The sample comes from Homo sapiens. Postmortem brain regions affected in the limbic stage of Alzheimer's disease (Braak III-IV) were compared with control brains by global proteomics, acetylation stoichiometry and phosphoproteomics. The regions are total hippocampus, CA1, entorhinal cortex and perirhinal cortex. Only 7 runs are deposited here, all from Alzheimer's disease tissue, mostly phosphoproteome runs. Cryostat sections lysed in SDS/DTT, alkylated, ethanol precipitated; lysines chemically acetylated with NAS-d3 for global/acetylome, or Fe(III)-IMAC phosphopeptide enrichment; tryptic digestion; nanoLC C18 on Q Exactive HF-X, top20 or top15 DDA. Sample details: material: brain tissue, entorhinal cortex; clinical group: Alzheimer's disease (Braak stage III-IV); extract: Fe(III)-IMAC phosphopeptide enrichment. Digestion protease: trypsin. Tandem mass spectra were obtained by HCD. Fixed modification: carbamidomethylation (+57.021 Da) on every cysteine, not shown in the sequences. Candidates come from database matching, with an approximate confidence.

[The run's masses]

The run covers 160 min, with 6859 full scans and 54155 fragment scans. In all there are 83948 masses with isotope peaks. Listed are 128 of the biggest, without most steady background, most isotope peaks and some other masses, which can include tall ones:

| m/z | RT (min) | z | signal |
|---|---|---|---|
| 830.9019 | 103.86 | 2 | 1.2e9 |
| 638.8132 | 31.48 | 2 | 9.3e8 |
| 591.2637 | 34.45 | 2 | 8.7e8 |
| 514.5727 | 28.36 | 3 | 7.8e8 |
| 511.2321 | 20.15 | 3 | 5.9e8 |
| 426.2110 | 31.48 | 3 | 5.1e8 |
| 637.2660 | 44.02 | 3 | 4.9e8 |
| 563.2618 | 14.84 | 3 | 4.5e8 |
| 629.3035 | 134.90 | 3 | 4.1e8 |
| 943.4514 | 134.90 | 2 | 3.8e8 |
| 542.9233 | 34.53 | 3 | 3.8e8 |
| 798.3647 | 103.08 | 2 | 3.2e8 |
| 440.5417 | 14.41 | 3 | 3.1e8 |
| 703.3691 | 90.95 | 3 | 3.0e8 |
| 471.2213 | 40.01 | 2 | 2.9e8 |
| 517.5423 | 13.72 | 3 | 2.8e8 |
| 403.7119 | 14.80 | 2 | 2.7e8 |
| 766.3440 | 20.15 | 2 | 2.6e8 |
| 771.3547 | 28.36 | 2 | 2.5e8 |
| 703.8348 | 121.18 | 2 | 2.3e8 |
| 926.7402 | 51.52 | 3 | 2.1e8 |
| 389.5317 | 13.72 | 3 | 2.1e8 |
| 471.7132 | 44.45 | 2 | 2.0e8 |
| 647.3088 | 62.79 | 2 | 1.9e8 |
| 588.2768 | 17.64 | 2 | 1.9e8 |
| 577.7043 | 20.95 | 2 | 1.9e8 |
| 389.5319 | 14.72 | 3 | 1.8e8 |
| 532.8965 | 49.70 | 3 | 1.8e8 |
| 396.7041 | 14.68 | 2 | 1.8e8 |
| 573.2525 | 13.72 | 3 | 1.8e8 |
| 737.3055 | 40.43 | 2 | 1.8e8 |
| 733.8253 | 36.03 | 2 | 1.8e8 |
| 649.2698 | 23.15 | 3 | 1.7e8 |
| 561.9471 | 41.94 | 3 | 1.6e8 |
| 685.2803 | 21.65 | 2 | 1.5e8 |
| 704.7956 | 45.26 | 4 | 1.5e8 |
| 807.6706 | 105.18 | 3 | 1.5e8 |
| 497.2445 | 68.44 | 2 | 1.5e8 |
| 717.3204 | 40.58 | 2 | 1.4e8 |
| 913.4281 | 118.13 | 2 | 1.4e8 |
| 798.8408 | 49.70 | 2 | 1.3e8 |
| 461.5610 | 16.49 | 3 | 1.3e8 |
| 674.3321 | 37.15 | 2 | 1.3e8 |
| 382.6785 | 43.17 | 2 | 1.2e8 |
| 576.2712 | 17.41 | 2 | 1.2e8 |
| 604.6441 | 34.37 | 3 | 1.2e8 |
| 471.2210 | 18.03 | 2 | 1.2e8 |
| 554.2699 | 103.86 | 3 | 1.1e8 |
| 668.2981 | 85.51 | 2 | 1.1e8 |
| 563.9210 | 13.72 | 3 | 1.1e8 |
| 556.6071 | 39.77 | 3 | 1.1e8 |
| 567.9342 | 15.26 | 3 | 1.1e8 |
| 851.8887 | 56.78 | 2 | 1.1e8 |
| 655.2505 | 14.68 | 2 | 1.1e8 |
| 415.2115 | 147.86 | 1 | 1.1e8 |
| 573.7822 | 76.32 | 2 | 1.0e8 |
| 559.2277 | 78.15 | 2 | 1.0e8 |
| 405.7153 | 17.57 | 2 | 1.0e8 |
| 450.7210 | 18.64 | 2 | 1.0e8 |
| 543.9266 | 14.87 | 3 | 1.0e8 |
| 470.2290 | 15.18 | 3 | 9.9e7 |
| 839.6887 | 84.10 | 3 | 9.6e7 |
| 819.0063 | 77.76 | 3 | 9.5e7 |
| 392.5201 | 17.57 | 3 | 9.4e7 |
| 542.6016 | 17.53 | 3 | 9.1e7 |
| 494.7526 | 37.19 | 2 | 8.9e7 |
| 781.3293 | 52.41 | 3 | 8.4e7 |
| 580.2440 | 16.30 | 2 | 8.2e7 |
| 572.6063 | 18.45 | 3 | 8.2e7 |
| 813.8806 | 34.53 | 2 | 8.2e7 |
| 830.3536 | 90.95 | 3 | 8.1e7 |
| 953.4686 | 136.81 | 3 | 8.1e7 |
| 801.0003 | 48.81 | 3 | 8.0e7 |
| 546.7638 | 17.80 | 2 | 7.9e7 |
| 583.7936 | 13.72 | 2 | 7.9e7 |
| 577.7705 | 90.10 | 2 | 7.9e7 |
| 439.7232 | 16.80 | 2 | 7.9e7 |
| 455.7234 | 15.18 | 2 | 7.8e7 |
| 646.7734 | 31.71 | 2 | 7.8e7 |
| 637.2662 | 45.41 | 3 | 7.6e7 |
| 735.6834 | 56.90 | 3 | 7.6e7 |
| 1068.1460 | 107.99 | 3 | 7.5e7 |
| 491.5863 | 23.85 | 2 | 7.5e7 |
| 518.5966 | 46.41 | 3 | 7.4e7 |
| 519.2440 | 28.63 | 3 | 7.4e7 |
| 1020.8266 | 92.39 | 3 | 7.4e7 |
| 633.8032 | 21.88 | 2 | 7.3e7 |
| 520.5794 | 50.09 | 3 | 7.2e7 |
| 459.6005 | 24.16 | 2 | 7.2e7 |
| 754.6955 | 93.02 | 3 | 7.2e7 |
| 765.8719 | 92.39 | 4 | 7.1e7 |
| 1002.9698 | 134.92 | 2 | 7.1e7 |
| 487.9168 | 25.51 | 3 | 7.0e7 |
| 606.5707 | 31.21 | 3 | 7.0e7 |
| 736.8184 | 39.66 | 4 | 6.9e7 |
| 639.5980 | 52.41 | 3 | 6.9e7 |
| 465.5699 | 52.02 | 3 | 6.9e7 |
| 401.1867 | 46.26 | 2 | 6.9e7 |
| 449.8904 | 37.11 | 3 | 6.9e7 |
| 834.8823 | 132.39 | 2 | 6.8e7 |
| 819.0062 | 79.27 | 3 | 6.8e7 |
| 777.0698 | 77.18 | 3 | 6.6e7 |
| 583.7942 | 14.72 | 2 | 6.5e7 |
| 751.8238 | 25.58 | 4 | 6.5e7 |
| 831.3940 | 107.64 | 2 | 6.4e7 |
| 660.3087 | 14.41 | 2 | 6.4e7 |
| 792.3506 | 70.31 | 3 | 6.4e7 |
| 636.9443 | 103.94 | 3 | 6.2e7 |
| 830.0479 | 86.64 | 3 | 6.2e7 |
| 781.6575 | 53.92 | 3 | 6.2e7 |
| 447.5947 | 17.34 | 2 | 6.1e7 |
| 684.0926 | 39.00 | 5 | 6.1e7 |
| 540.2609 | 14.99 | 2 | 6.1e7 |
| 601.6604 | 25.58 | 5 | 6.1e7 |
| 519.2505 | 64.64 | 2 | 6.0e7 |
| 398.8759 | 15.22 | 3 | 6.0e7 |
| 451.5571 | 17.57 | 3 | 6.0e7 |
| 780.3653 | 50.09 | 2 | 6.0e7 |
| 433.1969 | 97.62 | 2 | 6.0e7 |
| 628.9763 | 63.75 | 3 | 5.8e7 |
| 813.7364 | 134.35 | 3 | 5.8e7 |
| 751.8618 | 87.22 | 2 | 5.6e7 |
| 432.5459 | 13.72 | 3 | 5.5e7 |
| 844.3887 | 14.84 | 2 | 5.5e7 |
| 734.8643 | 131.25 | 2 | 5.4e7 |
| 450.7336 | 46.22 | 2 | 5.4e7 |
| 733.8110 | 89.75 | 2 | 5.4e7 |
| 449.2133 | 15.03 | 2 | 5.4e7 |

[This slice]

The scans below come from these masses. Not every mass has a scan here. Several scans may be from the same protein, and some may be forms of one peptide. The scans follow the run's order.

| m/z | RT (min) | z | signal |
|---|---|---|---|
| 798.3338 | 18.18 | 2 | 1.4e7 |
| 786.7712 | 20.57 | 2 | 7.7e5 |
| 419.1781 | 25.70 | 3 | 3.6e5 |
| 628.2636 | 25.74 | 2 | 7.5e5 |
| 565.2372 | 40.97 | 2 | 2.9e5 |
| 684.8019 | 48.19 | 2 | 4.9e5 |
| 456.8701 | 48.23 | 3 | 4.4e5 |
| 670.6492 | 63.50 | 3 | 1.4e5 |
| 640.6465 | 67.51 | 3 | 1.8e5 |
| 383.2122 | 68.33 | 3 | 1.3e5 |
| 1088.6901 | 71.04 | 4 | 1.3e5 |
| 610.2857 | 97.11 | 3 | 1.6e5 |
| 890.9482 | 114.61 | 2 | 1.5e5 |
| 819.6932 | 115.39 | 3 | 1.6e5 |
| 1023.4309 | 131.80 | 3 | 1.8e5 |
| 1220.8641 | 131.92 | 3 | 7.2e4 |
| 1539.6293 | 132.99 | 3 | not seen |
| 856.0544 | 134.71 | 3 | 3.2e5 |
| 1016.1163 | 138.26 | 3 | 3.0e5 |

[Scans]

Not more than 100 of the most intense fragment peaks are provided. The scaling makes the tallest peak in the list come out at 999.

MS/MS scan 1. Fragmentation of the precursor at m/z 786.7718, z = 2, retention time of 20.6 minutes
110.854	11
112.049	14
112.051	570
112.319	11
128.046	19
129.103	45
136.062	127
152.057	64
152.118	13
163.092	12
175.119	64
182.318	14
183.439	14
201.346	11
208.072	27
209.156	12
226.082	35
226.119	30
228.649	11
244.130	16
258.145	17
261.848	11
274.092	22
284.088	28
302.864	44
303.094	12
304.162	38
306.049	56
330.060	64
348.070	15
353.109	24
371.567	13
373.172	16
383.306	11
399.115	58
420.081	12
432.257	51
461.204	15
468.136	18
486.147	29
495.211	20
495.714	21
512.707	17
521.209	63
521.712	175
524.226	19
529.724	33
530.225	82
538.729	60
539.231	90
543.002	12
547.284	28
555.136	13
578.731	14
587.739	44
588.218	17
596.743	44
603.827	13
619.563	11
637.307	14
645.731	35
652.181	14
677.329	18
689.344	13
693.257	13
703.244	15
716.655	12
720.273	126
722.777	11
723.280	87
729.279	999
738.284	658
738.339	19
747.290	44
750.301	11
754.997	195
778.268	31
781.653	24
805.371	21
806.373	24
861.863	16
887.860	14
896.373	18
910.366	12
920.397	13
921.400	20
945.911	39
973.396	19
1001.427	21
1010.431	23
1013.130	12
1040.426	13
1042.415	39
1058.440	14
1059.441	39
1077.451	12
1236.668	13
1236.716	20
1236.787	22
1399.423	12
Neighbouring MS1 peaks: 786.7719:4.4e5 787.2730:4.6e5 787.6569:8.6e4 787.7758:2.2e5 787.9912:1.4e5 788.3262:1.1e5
Peptide candidates:
  [Gln->pyro-Glu]-QGDDSS[Phospho]DEEDKER | 0.85
From: Syntaxin-4 (STX4, Q12846)
Fragment annotation: 175.12 = y1, 538.73 = y9-H3PO4(2+), 399.12 = b4, 432.26 = y3, 304.16 = y2, 486.15 = b5, 284.09 = b3, 547.28 = y4, 495.71 = y8-H3PO4(2+) M+1, 805.37 = y6, 495.21 = y8-H3PO4(2+), 468.14 = b5-H2O, 920.40 = y7

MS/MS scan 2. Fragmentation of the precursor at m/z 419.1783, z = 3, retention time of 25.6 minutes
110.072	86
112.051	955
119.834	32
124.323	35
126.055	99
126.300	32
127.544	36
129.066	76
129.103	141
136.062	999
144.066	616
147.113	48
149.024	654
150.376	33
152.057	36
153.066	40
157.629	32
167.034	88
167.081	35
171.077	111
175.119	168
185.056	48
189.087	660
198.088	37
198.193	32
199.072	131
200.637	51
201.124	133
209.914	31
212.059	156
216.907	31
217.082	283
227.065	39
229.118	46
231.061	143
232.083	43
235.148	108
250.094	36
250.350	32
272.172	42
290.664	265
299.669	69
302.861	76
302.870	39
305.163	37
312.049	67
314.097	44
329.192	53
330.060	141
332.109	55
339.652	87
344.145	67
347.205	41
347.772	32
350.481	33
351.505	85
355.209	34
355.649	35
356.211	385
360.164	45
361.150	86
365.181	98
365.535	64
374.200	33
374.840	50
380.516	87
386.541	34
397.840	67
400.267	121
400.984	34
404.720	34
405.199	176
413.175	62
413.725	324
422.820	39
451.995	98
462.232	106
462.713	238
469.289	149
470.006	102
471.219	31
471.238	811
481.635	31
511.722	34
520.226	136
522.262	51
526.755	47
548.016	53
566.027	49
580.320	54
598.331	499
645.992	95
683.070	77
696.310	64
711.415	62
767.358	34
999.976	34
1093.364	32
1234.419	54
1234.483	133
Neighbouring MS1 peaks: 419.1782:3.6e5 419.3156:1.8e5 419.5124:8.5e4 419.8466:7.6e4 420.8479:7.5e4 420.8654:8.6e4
Peptide candidates:
  DTDDIES[Phospho]PKR | 0.99
From: LIM and calponin homology domains-containing protein 1 (LIMCH1, Q9UPQ0)
Fragment annotation: 471.24 = y8-H3PO4(2+), 189.09 = a2, 598.33 = y5-H3PO4, 356.21 = y6-H3PO4(2+), 413.73 = y7-H3PO4(2+), 217.08 = b2, 462.71 = y7(2+), 405.20 = y6(2+), 175.12 = y1, 469.29 = y4-H3PO4, 520.23 = y8(2+), 199.07 = b2-H2O, 400.27 = y3, 235.15 = y4-H3PO4(2+), 339.65 = y5-H2O(2+), 299.67 = y5-H3PO4(2+), 344.15 = int DDI, 696.31 = y5, 711.42 = y6-H3PO4, 413.18 = prec-H2O(3+), 332.11 = b3, 200.64 = y3(2+), 314.10 = b3-H2O

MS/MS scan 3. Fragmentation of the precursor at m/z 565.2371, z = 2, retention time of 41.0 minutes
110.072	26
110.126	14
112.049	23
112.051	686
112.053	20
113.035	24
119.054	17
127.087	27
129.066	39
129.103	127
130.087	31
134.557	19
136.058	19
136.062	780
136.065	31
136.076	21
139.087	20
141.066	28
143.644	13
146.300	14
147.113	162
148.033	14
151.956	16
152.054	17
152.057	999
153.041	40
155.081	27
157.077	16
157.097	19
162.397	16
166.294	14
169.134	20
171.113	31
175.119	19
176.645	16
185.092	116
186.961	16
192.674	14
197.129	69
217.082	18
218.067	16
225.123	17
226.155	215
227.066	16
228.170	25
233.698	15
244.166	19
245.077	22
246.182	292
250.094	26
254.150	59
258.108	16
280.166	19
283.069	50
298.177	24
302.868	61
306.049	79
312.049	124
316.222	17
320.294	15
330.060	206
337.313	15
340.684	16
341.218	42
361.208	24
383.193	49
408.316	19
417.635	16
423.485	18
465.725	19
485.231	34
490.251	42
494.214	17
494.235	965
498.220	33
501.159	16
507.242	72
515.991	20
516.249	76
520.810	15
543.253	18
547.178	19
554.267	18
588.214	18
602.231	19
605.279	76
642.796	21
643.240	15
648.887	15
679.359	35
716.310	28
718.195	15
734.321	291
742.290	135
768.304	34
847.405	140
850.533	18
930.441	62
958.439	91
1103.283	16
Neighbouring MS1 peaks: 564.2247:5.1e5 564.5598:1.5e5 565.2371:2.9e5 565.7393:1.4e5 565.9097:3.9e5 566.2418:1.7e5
Peptide candidates:
  TT[Phospho]IEDEDVK | 0.95
From: Calcium/calmodulin-dependent protein kinase type II subunit delta (CAMK2D, Q13557)
Fragment annotation: 246.18 = y2, 734.32 = y6, 147.11 = y1, 847.41 = y7, 129.10 = y1-H2O, 185.09 = b2-H3PO4, 516.25 = prec-H3PO4(2+), 605.28 = y5, 930.44 = y8-H3PO4, 283.07 = b2, 490.25 = y4, 130.09 = y1-NH3, 716.31 = y6-H2O, 228.17 = y2-H2O, 298.18 = b3-H3PO4, 361.21 = y3, 465.73 = y8-H3PO4(2+)

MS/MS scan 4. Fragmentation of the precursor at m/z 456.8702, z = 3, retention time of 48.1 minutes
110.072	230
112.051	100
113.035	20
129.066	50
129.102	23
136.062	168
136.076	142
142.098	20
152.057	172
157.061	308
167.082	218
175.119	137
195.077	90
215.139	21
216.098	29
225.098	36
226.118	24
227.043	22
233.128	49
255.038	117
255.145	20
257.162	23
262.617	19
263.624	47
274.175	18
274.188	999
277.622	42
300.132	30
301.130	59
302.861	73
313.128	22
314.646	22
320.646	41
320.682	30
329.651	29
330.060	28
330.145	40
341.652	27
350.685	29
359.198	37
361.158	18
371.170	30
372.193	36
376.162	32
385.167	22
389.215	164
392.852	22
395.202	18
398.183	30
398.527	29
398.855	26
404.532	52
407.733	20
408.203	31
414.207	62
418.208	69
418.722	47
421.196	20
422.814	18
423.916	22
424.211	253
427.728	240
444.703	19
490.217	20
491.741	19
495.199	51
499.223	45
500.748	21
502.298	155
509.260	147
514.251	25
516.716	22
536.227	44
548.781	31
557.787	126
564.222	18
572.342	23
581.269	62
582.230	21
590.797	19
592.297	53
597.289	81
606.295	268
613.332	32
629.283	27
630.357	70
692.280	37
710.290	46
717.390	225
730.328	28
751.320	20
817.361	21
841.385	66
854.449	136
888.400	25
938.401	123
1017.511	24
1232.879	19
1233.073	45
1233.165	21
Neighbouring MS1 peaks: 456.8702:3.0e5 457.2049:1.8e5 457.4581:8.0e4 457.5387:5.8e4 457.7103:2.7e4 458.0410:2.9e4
Peptide candidates:
  SS[Phospho]PYHSQLDVR | 0.95
  S[Phospho]SPYHSQLDVR | 0.05
Positional isomers that this scan does not fully resolve.
From: Actin-binding LIM protein 3 (ABLIM3, O94929)
Fragment annotation (top candidate): 274.19 = y2, 157.06 = b2-H3PO4, 424.21 = prec-H3PO4(3+), 427.73 = y7(2+), 110.07 = immonium H, 717.39 = y6, 389.22 = y3, 502.30 = y4, 509.26 = y8(2+), 136.08 = immonium Y, 175.12 = y1, 854.45 = y7, 557.79 = y9(2+), 255.04 = b2, 630.36 = y5, 301.13 = int YH, 592.30 = y10-H3PO4(2+), 418.72 = y7-H2O(2+), 499.22 = b9-H3PO4(2+), 277.62 = b5-H3PO4(2+), 359.20 = y6(2+), 372.19 = y9(3+), 225.10 = int HS, 613.33 = y5-NH3, 548.78 = y9-H2O(2+), 398.18 = int PYH, 216.10 = int SQ, 350.69 = y6-NH3(2+), 1017.51 = y8, 257.16 = y2-NH3, 227.04 = a2, 385.17 = b7-H3PO4(2+), 500.75 = y8-NH3(2+)

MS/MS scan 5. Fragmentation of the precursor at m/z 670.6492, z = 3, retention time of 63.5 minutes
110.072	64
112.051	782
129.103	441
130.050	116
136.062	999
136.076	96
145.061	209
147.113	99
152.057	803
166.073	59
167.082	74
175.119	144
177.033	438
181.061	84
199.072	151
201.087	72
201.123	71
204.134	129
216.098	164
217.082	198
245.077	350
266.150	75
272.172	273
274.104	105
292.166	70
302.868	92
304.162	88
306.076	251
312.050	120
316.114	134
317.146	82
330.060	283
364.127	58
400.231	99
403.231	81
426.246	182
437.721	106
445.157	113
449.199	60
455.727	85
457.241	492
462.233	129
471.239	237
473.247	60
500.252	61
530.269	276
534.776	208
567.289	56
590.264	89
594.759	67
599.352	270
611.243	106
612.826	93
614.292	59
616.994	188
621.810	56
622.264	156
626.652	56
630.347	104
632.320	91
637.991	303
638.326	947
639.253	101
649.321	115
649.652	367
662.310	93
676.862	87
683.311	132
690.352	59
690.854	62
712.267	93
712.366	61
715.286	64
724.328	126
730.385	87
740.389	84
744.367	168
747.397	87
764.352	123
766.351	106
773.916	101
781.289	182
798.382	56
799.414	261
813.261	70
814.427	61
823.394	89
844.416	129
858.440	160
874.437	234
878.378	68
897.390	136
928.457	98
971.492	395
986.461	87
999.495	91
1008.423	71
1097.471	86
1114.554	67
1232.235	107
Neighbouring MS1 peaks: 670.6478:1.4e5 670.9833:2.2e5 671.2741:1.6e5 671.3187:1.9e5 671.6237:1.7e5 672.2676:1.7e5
Peptide candidates:
  RTSETSIS[Phospho]PPGSSIGSPNR | 0.80
From: Actin-binding LIM protein 3 (ABLIM3, O94929), if the peptide is right
Fragment annotation: 971.49 = y10, 637.99 = prec-H3PO4(3+), 530.27 = y5, 799.41 = y8-H2O, 471.24 = b9-H3PO4(2+), 874.44 = y9, 534.78 = y11(2+), 175.12 = y1, 844.42 = b8-H3PO4, 437.72 = y9(2+), 662.31 = b6, 730.39 = y7, 473.25 = y4

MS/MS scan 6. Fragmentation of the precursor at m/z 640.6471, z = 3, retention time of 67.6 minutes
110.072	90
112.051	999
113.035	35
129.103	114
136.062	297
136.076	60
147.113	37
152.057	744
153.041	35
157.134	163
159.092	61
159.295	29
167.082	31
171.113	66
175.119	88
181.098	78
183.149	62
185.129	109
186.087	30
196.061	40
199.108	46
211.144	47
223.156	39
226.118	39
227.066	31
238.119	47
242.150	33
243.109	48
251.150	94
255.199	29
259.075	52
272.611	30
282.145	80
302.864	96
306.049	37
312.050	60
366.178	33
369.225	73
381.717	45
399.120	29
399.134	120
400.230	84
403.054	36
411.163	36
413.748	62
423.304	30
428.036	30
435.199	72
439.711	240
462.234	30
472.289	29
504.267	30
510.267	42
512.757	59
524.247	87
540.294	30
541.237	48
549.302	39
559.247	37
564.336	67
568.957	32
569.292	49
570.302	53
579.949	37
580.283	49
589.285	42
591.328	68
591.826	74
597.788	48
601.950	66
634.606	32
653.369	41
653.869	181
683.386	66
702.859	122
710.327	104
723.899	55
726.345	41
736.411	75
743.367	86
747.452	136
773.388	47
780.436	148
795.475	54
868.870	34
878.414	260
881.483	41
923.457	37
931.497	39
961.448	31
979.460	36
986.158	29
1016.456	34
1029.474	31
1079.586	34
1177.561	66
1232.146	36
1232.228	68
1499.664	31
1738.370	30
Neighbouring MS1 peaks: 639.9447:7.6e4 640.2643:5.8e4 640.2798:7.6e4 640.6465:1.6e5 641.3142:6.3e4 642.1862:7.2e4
Peptide candidates:
  LAGGQTSQPTTPLTS[Phospho]PQR | 0.85
  LAGGQTSQPTTPLT[Phospho]SPQR | 0.15
Positional isomers that this scan does not fully resolve.
From: Ubiquitin conjugation factor E4 B (UBE4B, O95155)
Fragment annotation (top candidate): 878.41 = y7, 439.71 = y7(2+), 157.13 = a2, 780.44 = y7-H3PO4, 185.13 = b2, 175.12 = y1, 743.37 = b8, 400.23 = y3, 1177.56 = y10, 683.39 = y6-H3PO4, 570.30 = y5-H3PO4, 580.28 = y10-H2O(2+), 243.11 = int GGQ, 510.27 = b6-H2O, 589.29 = y10(2+), 726.35 = b8-NH3, 881.48 = y8-H3PO4, 923.46 = b10-H2O, 979.46 = y8, 1079.59 = y10-H3PO4, 242.15 = b3, 961.45 = y8-H2O, 186.09 = int AGG, 540.29 = y10-H3PO4(2+)

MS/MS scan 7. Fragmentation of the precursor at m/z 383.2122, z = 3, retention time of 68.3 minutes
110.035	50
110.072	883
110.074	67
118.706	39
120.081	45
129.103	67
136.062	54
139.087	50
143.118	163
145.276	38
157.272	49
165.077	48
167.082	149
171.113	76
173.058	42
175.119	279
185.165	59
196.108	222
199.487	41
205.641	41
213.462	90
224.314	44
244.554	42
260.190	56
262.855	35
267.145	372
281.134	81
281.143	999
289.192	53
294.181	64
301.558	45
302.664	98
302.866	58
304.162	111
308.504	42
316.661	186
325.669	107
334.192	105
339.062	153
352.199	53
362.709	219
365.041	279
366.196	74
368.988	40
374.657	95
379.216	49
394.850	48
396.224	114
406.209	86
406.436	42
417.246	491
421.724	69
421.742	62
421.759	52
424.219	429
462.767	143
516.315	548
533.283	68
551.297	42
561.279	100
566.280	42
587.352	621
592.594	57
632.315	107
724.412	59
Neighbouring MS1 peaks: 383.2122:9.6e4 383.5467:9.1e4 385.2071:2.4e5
Peptide candidates:
  GS[Dehydrated]PSLHAVLER | 0.85
From: Diacylglycerol lipase-alpha (DAGLA, Q9Y4D2)
Fragment annotation: 281.14 = b6(2+), 110.07 = immonium H, 587.35 = y5, 516.32 = y4, 417.25 = y3, 424.22 = b5, 175.12 = y1, 196.11 = a3, 362.71 = y6(2+), 316.66 = b7(2+), 143.12 = int AV-CO, 167.08 = int S[Dehydrated]P, 462.77 = y8(2+), 396.22 = a5, 304.16 = y2, 632.32 = b7, 561.28 = b6, 406.21 = b5-H2O, 171.11 = int AV, 366.20 = b8(2+), 533.28 = a6, 294.18 = y5(2+), 724.41 = y6, 139.09 = int S[Dehydrated]P-CO

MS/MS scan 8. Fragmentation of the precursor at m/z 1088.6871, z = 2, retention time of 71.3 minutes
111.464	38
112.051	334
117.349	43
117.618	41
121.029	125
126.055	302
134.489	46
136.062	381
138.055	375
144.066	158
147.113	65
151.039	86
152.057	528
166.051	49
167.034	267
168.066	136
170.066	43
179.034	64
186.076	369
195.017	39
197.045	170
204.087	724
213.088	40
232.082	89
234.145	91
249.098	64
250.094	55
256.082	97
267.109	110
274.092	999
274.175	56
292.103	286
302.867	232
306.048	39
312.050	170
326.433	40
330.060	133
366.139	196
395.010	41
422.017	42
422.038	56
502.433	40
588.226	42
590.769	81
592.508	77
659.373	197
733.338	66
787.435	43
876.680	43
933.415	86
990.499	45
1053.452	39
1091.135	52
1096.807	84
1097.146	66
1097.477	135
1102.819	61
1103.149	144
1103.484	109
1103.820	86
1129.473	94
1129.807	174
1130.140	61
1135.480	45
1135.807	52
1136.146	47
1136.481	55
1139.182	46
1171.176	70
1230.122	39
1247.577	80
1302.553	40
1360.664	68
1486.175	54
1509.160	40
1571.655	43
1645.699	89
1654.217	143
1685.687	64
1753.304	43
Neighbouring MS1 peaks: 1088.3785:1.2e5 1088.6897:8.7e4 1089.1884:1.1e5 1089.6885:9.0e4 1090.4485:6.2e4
Peptide candidates: unassigned

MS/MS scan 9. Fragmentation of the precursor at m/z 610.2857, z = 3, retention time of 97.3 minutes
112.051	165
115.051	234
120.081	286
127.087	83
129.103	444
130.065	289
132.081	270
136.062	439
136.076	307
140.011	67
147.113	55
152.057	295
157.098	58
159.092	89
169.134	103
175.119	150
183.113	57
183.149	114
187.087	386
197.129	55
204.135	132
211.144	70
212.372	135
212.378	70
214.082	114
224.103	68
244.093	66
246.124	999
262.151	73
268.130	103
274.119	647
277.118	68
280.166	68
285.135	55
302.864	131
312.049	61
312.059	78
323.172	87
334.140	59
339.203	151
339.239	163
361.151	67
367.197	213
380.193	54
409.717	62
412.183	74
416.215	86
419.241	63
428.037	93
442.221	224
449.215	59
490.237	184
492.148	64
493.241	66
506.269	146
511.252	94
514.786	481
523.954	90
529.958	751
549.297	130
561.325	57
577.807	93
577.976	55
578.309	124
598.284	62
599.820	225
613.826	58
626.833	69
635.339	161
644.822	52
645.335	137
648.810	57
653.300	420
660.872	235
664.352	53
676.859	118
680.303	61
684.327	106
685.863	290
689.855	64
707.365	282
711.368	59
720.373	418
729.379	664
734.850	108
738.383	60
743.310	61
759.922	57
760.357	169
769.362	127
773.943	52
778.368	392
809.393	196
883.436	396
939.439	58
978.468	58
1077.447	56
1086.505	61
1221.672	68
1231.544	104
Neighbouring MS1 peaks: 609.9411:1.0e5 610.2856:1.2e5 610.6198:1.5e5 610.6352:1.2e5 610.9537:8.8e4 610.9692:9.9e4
Peptide candidates:
  SWSTATS[Phospho]PLGGERPFR | 0.99
From: LIM and calponin homology domains-containing protein 1 (LIMCH1, Q9UPQ0)
Fragment annotation: 246.12 = a2, 729.38 = y14-H3PO4(2+), 274.12 = b2, 514.79 = y9(2+), 778.37 = y14(2+), 685.86 = y13-H3PO4(2+), 120.08 = immonium F, 599.82 = y11-H3PO4(2+), 490.24 = y13(3+), 635.34 = y12-H3PO4(2+), 175.12 = y1, 506.27 = y9-NH3(2+), 549.30 = y10-H3PO4(2+), 769.36 = y14-H2O(2+), 734.85 = y13(2+), 684.33 = y12(2+), 159.09 = immonium W, 361.15 = b3, 244.09 = int GGE, 419.24 = y3, 598.28 = y10(2+), 409.72 = y7(2+), 648.81 = y11(2+)

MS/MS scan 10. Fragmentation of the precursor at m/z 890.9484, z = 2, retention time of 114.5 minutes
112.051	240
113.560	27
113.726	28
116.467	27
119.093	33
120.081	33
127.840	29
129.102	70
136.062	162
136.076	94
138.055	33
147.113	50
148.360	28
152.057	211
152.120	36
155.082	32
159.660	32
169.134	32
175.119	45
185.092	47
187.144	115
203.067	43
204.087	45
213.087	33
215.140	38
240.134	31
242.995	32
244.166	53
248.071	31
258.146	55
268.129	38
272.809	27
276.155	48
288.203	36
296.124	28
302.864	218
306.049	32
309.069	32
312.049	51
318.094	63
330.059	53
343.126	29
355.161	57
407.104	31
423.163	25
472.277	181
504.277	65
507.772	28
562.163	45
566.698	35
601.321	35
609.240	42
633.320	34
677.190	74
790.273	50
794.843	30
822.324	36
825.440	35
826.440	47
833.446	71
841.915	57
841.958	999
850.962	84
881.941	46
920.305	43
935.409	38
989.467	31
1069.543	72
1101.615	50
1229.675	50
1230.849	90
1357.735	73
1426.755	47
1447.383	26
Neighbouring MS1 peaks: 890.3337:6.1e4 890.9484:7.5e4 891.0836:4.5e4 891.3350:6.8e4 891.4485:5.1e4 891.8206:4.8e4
Peptide candidates:
  KQS[Phospho]QQLELLESELR | 0.99
From: Plexin-C1 (PLXNC1, O60486)
Fragment annotation: 841.96 = prec-H3PO4(2+), 1357.74 = y11, 504.28 = y4, 1101.62 = y9, 1229.68 = y10, 1426.76 = y12-H3PO4, 881.94 = prec-H2O(2+), 175.12 = y1, 288.20 = y2, 633.32 = y5, 240.13 = b2-NH3

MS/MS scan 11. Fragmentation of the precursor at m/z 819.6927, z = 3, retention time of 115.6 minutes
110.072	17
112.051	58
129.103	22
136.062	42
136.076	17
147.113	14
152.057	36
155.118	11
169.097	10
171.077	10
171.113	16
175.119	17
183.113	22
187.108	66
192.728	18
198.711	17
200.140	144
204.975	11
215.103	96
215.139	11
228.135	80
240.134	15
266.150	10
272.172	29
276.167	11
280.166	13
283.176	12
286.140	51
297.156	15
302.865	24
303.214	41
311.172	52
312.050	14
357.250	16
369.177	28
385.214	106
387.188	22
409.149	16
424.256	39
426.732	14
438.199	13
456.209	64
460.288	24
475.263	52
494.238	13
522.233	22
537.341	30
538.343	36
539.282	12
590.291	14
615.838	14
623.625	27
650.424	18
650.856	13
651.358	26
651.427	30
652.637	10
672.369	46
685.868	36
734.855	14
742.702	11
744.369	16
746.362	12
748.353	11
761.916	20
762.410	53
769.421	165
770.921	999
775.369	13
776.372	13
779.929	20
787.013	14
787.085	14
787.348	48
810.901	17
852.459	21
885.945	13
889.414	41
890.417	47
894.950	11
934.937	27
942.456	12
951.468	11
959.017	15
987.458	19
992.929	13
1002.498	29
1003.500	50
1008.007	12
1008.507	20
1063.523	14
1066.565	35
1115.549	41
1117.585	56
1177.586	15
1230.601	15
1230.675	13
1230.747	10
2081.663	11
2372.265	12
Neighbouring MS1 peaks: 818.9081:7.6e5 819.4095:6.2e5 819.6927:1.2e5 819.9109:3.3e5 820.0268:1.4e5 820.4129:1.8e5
Peptide candidates:
  DVATSPIS[Phospho]PTENNTT[Phospho]PPDALTR | 0.40
  DVATS[Phospho]PISPTENNTT[Phospho]PPDALTR | 0.40
Positional isomers that this scan does not fully resolve.
From: Serine/threonine-protein kinase PAK 1 (PAK1, Q13153), if the peptide is right
Fragment annotation (top candidate): 769.42 = y7, 385.21 = y7(2+), 215.10 = b2, 187.11 = a2, 456.21 = b5-H2O, 286.14 = b3, 672.37 = y6, 369.18 = b4-H2O, 460.29 = y4, 387.19 = b4, 852.46 = y8-H3PO4, 175.12 = y1, 426.73 = y8-H3PO4(2+), 276.17 = y2

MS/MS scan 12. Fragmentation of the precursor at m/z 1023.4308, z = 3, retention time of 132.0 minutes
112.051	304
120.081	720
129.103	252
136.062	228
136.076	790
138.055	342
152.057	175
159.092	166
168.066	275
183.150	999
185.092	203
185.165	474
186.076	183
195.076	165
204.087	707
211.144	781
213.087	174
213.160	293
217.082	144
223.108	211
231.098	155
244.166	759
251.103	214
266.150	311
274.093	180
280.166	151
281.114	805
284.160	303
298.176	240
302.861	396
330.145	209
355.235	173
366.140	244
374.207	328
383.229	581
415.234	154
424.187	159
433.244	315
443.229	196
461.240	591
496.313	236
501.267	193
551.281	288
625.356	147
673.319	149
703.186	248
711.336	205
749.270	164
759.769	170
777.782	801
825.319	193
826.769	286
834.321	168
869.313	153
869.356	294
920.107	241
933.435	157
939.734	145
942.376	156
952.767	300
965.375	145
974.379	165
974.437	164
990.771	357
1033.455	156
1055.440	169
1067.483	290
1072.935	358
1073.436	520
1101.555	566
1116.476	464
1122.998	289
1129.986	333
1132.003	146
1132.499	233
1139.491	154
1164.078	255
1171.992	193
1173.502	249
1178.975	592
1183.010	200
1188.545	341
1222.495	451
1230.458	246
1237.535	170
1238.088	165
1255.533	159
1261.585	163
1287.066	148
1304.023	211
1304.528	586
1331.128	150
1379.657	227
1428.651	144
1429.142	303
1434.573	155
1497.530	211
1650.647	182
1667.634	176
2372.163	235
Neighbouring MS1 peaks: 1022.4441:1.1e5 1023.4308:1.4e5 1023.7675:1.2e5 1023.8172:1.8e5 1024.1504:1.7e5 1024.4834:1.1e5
Peptide candidates:
  YSPIYSPDPYYASESEYWTY[Phospho]HGSPK via the M+1 peak | 0.55
  YSPIYSPDPYYASESEYWTYHGS[Phospho]PK via the M+1 peak | 0.25
Positional isomers that this scan does not fully resolve.
From: Actin-binding LIM protein 3 (ABLIM3, O94929)
Fragment annotation (top candidate): 136.08 = immonium Y, 244.17 = y2, 1178.98 = y19(2+), 461.24 = b4, 1304.53 = y21(2+) M+1, 1073.44 = y17(2+) M+1, 1222.50 = y20(2+), 1072.94 = y17(2+), 433.24 = a4, 869.36 = y7, 129.10 = y1-H2O, 251.10 = b2, 223.11 = a2, 1304.02 = y21(2+), 330.15 = b3-H2O, 711.34 = b6, 443.23 = b4-H2O, 1650.65 = y13, 1055.44 = y8, 159.09 = immonium W, 1434.57 = y11, 939.73 = y23(3+)

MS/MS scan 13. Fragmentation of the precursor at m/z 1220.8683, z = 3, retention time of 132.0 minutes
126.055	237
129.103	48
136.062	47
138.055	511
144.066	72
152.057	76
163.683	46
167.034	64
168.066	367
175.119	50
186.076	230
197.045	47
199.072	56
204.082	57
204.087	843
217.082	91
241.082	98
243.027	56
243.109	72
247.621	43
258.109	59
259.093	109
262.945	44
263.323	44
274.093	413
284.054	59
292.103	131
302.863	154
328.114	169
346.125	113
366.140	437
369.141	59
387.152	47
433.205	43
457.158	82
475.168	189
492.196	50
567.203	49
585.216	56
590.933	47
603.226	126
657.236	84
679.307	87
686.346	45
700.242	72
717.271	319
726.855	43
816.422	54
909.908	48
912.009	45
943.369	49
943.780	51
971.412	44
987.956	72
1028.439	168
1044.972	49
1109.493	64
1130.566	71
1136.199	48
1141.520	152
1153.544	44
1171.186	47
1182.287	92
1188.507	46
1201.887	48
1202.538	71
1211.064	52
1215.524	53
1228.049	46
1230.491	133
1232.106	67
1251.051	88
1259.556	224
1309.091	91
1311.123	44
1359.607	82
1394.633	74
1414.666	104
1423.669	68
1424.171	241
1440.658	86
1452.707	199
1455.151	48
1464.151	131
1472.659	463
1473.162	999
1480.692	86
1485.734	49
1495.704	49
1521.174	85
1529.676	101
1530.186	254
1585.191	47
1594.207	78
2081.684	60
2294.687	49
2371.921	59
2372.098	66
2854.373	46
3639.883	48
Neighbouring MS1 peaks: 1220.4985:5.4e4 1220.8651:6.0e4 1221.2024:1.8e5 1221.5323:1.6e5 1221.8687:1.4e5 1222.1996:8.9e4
Peptide candidates:
  DTEEQNPETVNWEDRPST[Phospho]PTILGYEVM[Oxidation]EER | 0.65
  DTEEQNPETVNWEDRPS[Phospho]TPTILGYEVM[Oxidation]EER | 0.35
Positional isomers that this scan does not fully resolve.
From: Sorting nexin-16 (SNX16, P57768)
Fragment annotation (top candidate): 1473.16 = y24(2+) M+1, 1472.66 = y24(2+), 717.27 = b6, 1530.19 = y25(2+) M+1, 1259.56 = y20(2+), 1452.71 = y12, 475.17 = b4, 328.11 = b3-H2O, 1028.44 = y8, 1141.52 = y9, 1464.15 = y24-NH3(2+), 603.23 = b5, 346.13 = b3, 1529.68 = y25(2+), 1309.09 = y21(2+), 217.08 = b2, 1251.05 = y20-NH3(2+), 679.31 = y5, 1480.69 = y25-H3PO4(2+), 1440.66 = y24-CH4SO(2+), 1521.17 = y25-NH3(2+), 457.16 = b4-H2O, 1359.61 = y22(2+), 700.24 = b6-NH3, 1202.54 = y19(2+), 1423.67 = y24-H3PO4(2+), 1109.49 = y18(2+), 369.14 = int EEQ-H2O, 199.07 = b2-H2O, 585.22 = b5-H2O, 175.12 = y1, 943.37 = b8, 1044.97 = y17(2+), 1585.19 = y26-NH3(2+), 387.15 = int EEQ, 1153.54 = y19-H3PO4(2+), 971.41 = y7, 726.86 = y12(2+), 433.21 = y3

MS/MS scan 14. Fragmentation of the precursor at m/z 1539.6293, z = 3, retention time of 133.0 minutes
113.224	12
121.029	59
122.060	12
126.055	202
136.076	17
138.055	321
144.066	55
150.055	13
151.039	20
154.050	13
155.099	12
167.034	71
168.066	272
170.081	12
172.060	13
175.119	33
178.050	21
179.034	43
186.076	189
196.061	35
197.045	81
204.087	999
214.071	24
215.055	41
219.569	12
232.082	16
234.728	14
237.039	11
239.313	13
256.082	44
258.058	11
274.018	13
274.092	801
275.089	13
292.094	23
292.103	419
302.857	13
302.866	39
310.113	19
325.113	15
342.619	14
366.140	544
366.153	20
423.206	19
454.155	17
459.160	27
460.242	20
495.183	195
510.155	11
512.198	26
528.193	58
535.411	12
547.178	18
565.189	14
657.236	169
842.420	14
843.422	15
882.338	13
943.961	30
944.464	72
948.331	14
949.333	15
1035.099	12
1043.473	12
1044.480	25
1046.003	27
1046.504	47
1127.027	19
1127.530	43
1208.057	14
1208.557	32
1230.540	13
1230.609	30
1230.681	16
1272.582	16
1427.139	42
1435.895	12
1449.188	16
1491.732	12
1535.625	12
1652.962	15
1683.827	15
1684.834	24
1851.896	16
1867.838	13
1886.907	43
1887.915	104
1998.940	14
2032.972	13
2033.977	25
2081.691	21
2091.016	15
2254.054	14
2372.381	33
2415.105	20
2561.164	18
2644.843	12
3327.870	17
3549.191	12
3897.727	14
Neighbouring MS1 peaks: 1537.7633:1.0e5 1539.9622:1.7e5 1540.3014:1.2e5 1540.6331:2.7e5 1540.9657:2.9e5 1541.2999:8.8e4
Peptide candidates: unassigned

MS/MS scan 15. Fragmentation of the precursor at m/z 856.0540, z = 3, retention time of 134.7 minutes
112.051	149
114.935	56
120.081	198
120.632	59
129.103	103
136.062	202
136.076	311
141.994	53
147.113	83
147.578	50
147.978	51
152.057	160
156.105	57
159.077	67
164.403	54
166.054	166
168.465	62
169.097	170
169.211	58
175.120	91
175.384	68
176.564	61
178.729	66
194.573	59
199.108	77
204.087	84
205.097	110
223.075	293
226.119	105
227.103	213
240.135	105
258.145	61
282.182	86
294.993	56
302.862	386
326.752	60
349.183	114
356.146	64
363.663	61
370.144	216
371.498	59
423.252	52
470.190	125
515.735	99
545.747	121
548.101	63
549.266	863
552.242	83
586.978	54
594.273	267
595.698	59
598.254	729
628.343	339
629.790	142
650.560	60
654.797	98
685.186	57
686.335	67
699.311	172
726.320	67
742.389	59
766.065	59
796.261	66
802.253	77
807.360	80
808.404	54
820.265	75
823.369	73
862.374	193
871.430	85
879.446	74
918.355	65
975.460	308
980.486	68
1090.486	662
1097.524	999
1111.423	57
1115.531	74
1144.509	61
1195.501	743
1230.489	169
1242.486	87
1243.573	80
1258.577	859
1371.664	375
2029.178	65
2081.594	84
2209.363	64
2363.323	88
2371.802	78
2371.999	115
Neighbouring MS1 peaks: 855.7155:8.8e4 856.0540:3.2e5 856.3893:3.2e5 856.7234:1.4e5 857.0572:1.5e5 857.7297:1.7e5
Peptide candidates:
  DEGHLFYIDPAIPEENPS[Phospho]LSSR | 0.90
  DEGHLFYIDPAIPEENPSLSS[Phospho]R | 0.05
Positional isomers that this scan does not fully resolve.
From: Diacylglycerol lipase-alpha (DAGLA, Q9Y4D2)
Fragment annotation (top candidate): 1097.52 = y10-H3PO4, 549.27 = y10-H3PO4(2+), 1258.58 = b11, 1195.50 = y10, 598.25 = y10(2+), 1090.49 = b9, 1371.66 = b12, 628.34 = y6-H3PO4, 136.08 = immonium Y, 975.46 = b8, 594.27 = b10(2+), 227.10 = int PE, 120.08 = immonium F, 862.37 = b7, 699.31 = b6, 169.10 = int PA, 629.79 = b11(2+), 470.19 = int PEEN, 545.75 = b9(2+), 349.18 = y3, 654.80 = y11(2+), 175.12 = y1, 282.18 = int PAI, 871.43 = y8-H3PO4, 552.24 = b5, 199.11 = int PE-CO, 726.32 = y6, 686.34 = b12(2+), 356.15 = int PEE, 363.66 = y6(2+), 742.39 = y7-H3PO4

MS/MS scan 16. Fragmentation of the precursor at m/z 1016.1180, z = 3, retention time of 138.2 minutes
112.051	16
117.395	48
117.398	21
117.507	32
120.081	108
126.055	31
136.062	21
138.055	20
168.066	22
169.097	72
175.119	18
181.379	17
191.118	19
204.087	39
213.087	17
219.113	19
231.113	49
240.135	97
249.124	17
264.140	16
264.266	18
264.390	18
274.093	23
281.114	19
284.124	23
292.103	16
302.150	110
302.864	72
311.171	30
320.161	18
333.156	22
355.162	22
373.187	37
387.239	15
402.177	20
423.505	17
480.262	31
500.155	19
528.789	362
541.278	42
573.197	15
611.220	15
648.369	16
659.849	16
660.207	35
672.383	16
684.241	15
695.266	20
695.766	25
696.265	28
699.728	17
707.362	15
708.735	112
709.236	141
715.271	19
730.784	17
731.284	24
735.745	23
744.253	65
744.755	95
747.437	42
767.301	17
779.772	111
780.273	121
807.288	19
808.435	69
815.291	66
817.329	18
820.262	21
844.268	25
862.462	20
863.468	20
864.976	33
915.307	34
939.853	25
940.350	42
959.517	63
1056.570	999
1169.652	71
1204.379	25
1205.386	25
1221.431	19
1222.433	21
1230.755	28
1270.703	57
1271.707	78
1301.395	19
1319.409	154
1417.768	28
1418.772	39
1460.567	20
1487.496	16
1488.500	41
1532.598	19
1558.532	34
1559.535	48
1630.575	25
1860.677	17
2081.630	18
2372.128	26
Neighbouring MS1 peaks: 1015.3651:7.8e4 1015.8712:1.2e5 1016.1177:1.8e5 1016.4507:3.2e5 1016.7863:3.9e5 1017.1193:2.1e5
Peptide candidates:
  FGQS[Phospho]PSCACEDPAAAFTLPPDVATSTLR | 0.98
From: XK-related protein 4 (XKR4, Q5GH76)
Fragment annotation: 1056.57 = y10, 528.79 = y10(2+), 1319.41 = b11, 302.15 = int AFT-H2O, 120.08 = immonium F, 240.14 = int PAA, 1271.71 = y12 M+1, 169.10 = int PA, 1169.65 = y11, 959.52 = y9, 1270.70 = y12, 231.11 = int FT-H2O, 1559.54 = b14 M+1, 747.44 = y7, 1418.77 = y13 M+1, 1558.53 = b14, 915.31 = b8, 480.26 = y9(2+), 311.17 = int PAAA, 1417.77 = y13, 844.27 = b7, 1204.38 = b10, 1205.39 = b10 M+1, 284.12 = int DPA, 333.16 = b3, 355.16 = int DPAA, 1222.43 = b11-H3PO4 M+1, 863.47 = y8 M+1, 402.18 = b4-H3PO4, 862.46 = y8, 1460.57 = b14-H3PO4, 500.16 = b4, 219.11 = int AF, 1221.43 = b11-H3PO4, 1301.40 = b11-H2O, 191.12 = int AF-CO, 320.16 = int AFT, 175.12 = y1, 817.33 = b8-H3PO4, 1860.68 = b17-NH3, 249.12 = int FT, 213.09 = int DP, 1487.50 = b13, 648.37 = y6, 684.24 = b6

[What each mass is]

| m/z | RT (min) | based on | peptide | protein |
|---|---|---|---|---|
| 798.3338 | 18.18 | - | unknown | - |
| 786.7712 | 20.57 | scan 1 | [Gln->pyro-Glu]-QGDDSS[Phospho]DEEDKER | STX4 |
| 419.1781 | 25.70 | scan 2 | DTDDIES[Phospho]PKR | LIMCH1 |
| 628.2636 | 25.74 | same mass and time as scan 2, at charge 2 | DTDDIES[Phospho]PKR | LIMCH1 |
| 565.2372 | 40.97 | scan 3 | TT[Phospho]IEDEDVK | CAMK2D |
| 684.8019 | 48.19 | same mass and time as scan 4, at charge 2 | SS[Phospho]PYHSQLDVR (site uncertain) | ABLIM3 |
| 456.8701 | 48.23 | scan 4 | SS[Phospho]PYHSQLDVR (site uncertain) | ABLIM3 |
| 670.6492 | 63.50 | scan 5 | RTSETSIS[Phospho]PPGSSIGSPNR (uncertain) | ABLIM3, if the peptide is right |
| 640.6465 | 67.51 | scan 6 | LAGGQTSQPTTPLTS[Phospho]PQR (site uncertain) | UBE4B |
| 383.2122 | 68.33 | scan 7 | GS[Dehydrated]PSLHAVLER | DAGLA |
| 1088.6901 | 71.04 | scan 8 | unknown | - |
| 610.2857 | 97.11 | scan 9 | SWSTATS[Phospho]PLGGERPFR | LIMCH1 |
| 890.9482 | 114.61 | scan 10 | KQS[Phospho]QQLELLESELR | PLXNC1 |
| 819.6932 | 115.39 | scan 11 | DVATSPIS[Phospho]PTENNTT[Phospho]PPDALTR (only a guess) | PAK1, if the peptide is right |
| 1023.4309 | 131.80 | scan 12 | YSPIYSPDPYYASESEYWTY[Phospho]HGSPK via the M+1 peak (site uncertain) | ABLIM3 |
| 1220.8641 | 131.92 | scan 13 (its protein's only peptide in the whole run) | DTEEQNPETVNWEDRPST[Phospho]PTILGYEVM[Oxidation]EER (site uncertain) | SNX16 (rests on one peptide) |
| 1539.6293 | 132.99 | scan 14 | unknown | - |
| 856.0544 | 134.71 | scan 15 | DEGHLFYIDPAIPEENPS[Phospho]LSSR (site uncertain) | DAGLA |
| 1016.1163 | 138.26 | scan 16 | FGQS[Phospho]PSCACEDPAAAFTLPPDVATSTLR | XKR4 |

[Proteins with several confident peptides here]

- Scans 2 and 9: 2 peptides of LIM and calponin homology domains-containing protein 1 (LIMCH1, Q9UPQ0). These scans cover residues 163-172 and 297-312 of its 1083 residues.
- Scans 4 and 12: 2 peptides of Actin-binding LIM protein 3 (ABLIM3, O94929). These scans cover residues 408-418 and 471-495 of its 683 residues. Scan 5 may belong here too.
- Scans 7 and 15: 2 peptides of Diacylglycerol lipase-alpha (DAGLA, Q9Y4D2). These scans cover residues 805-837 of its 1042 residues.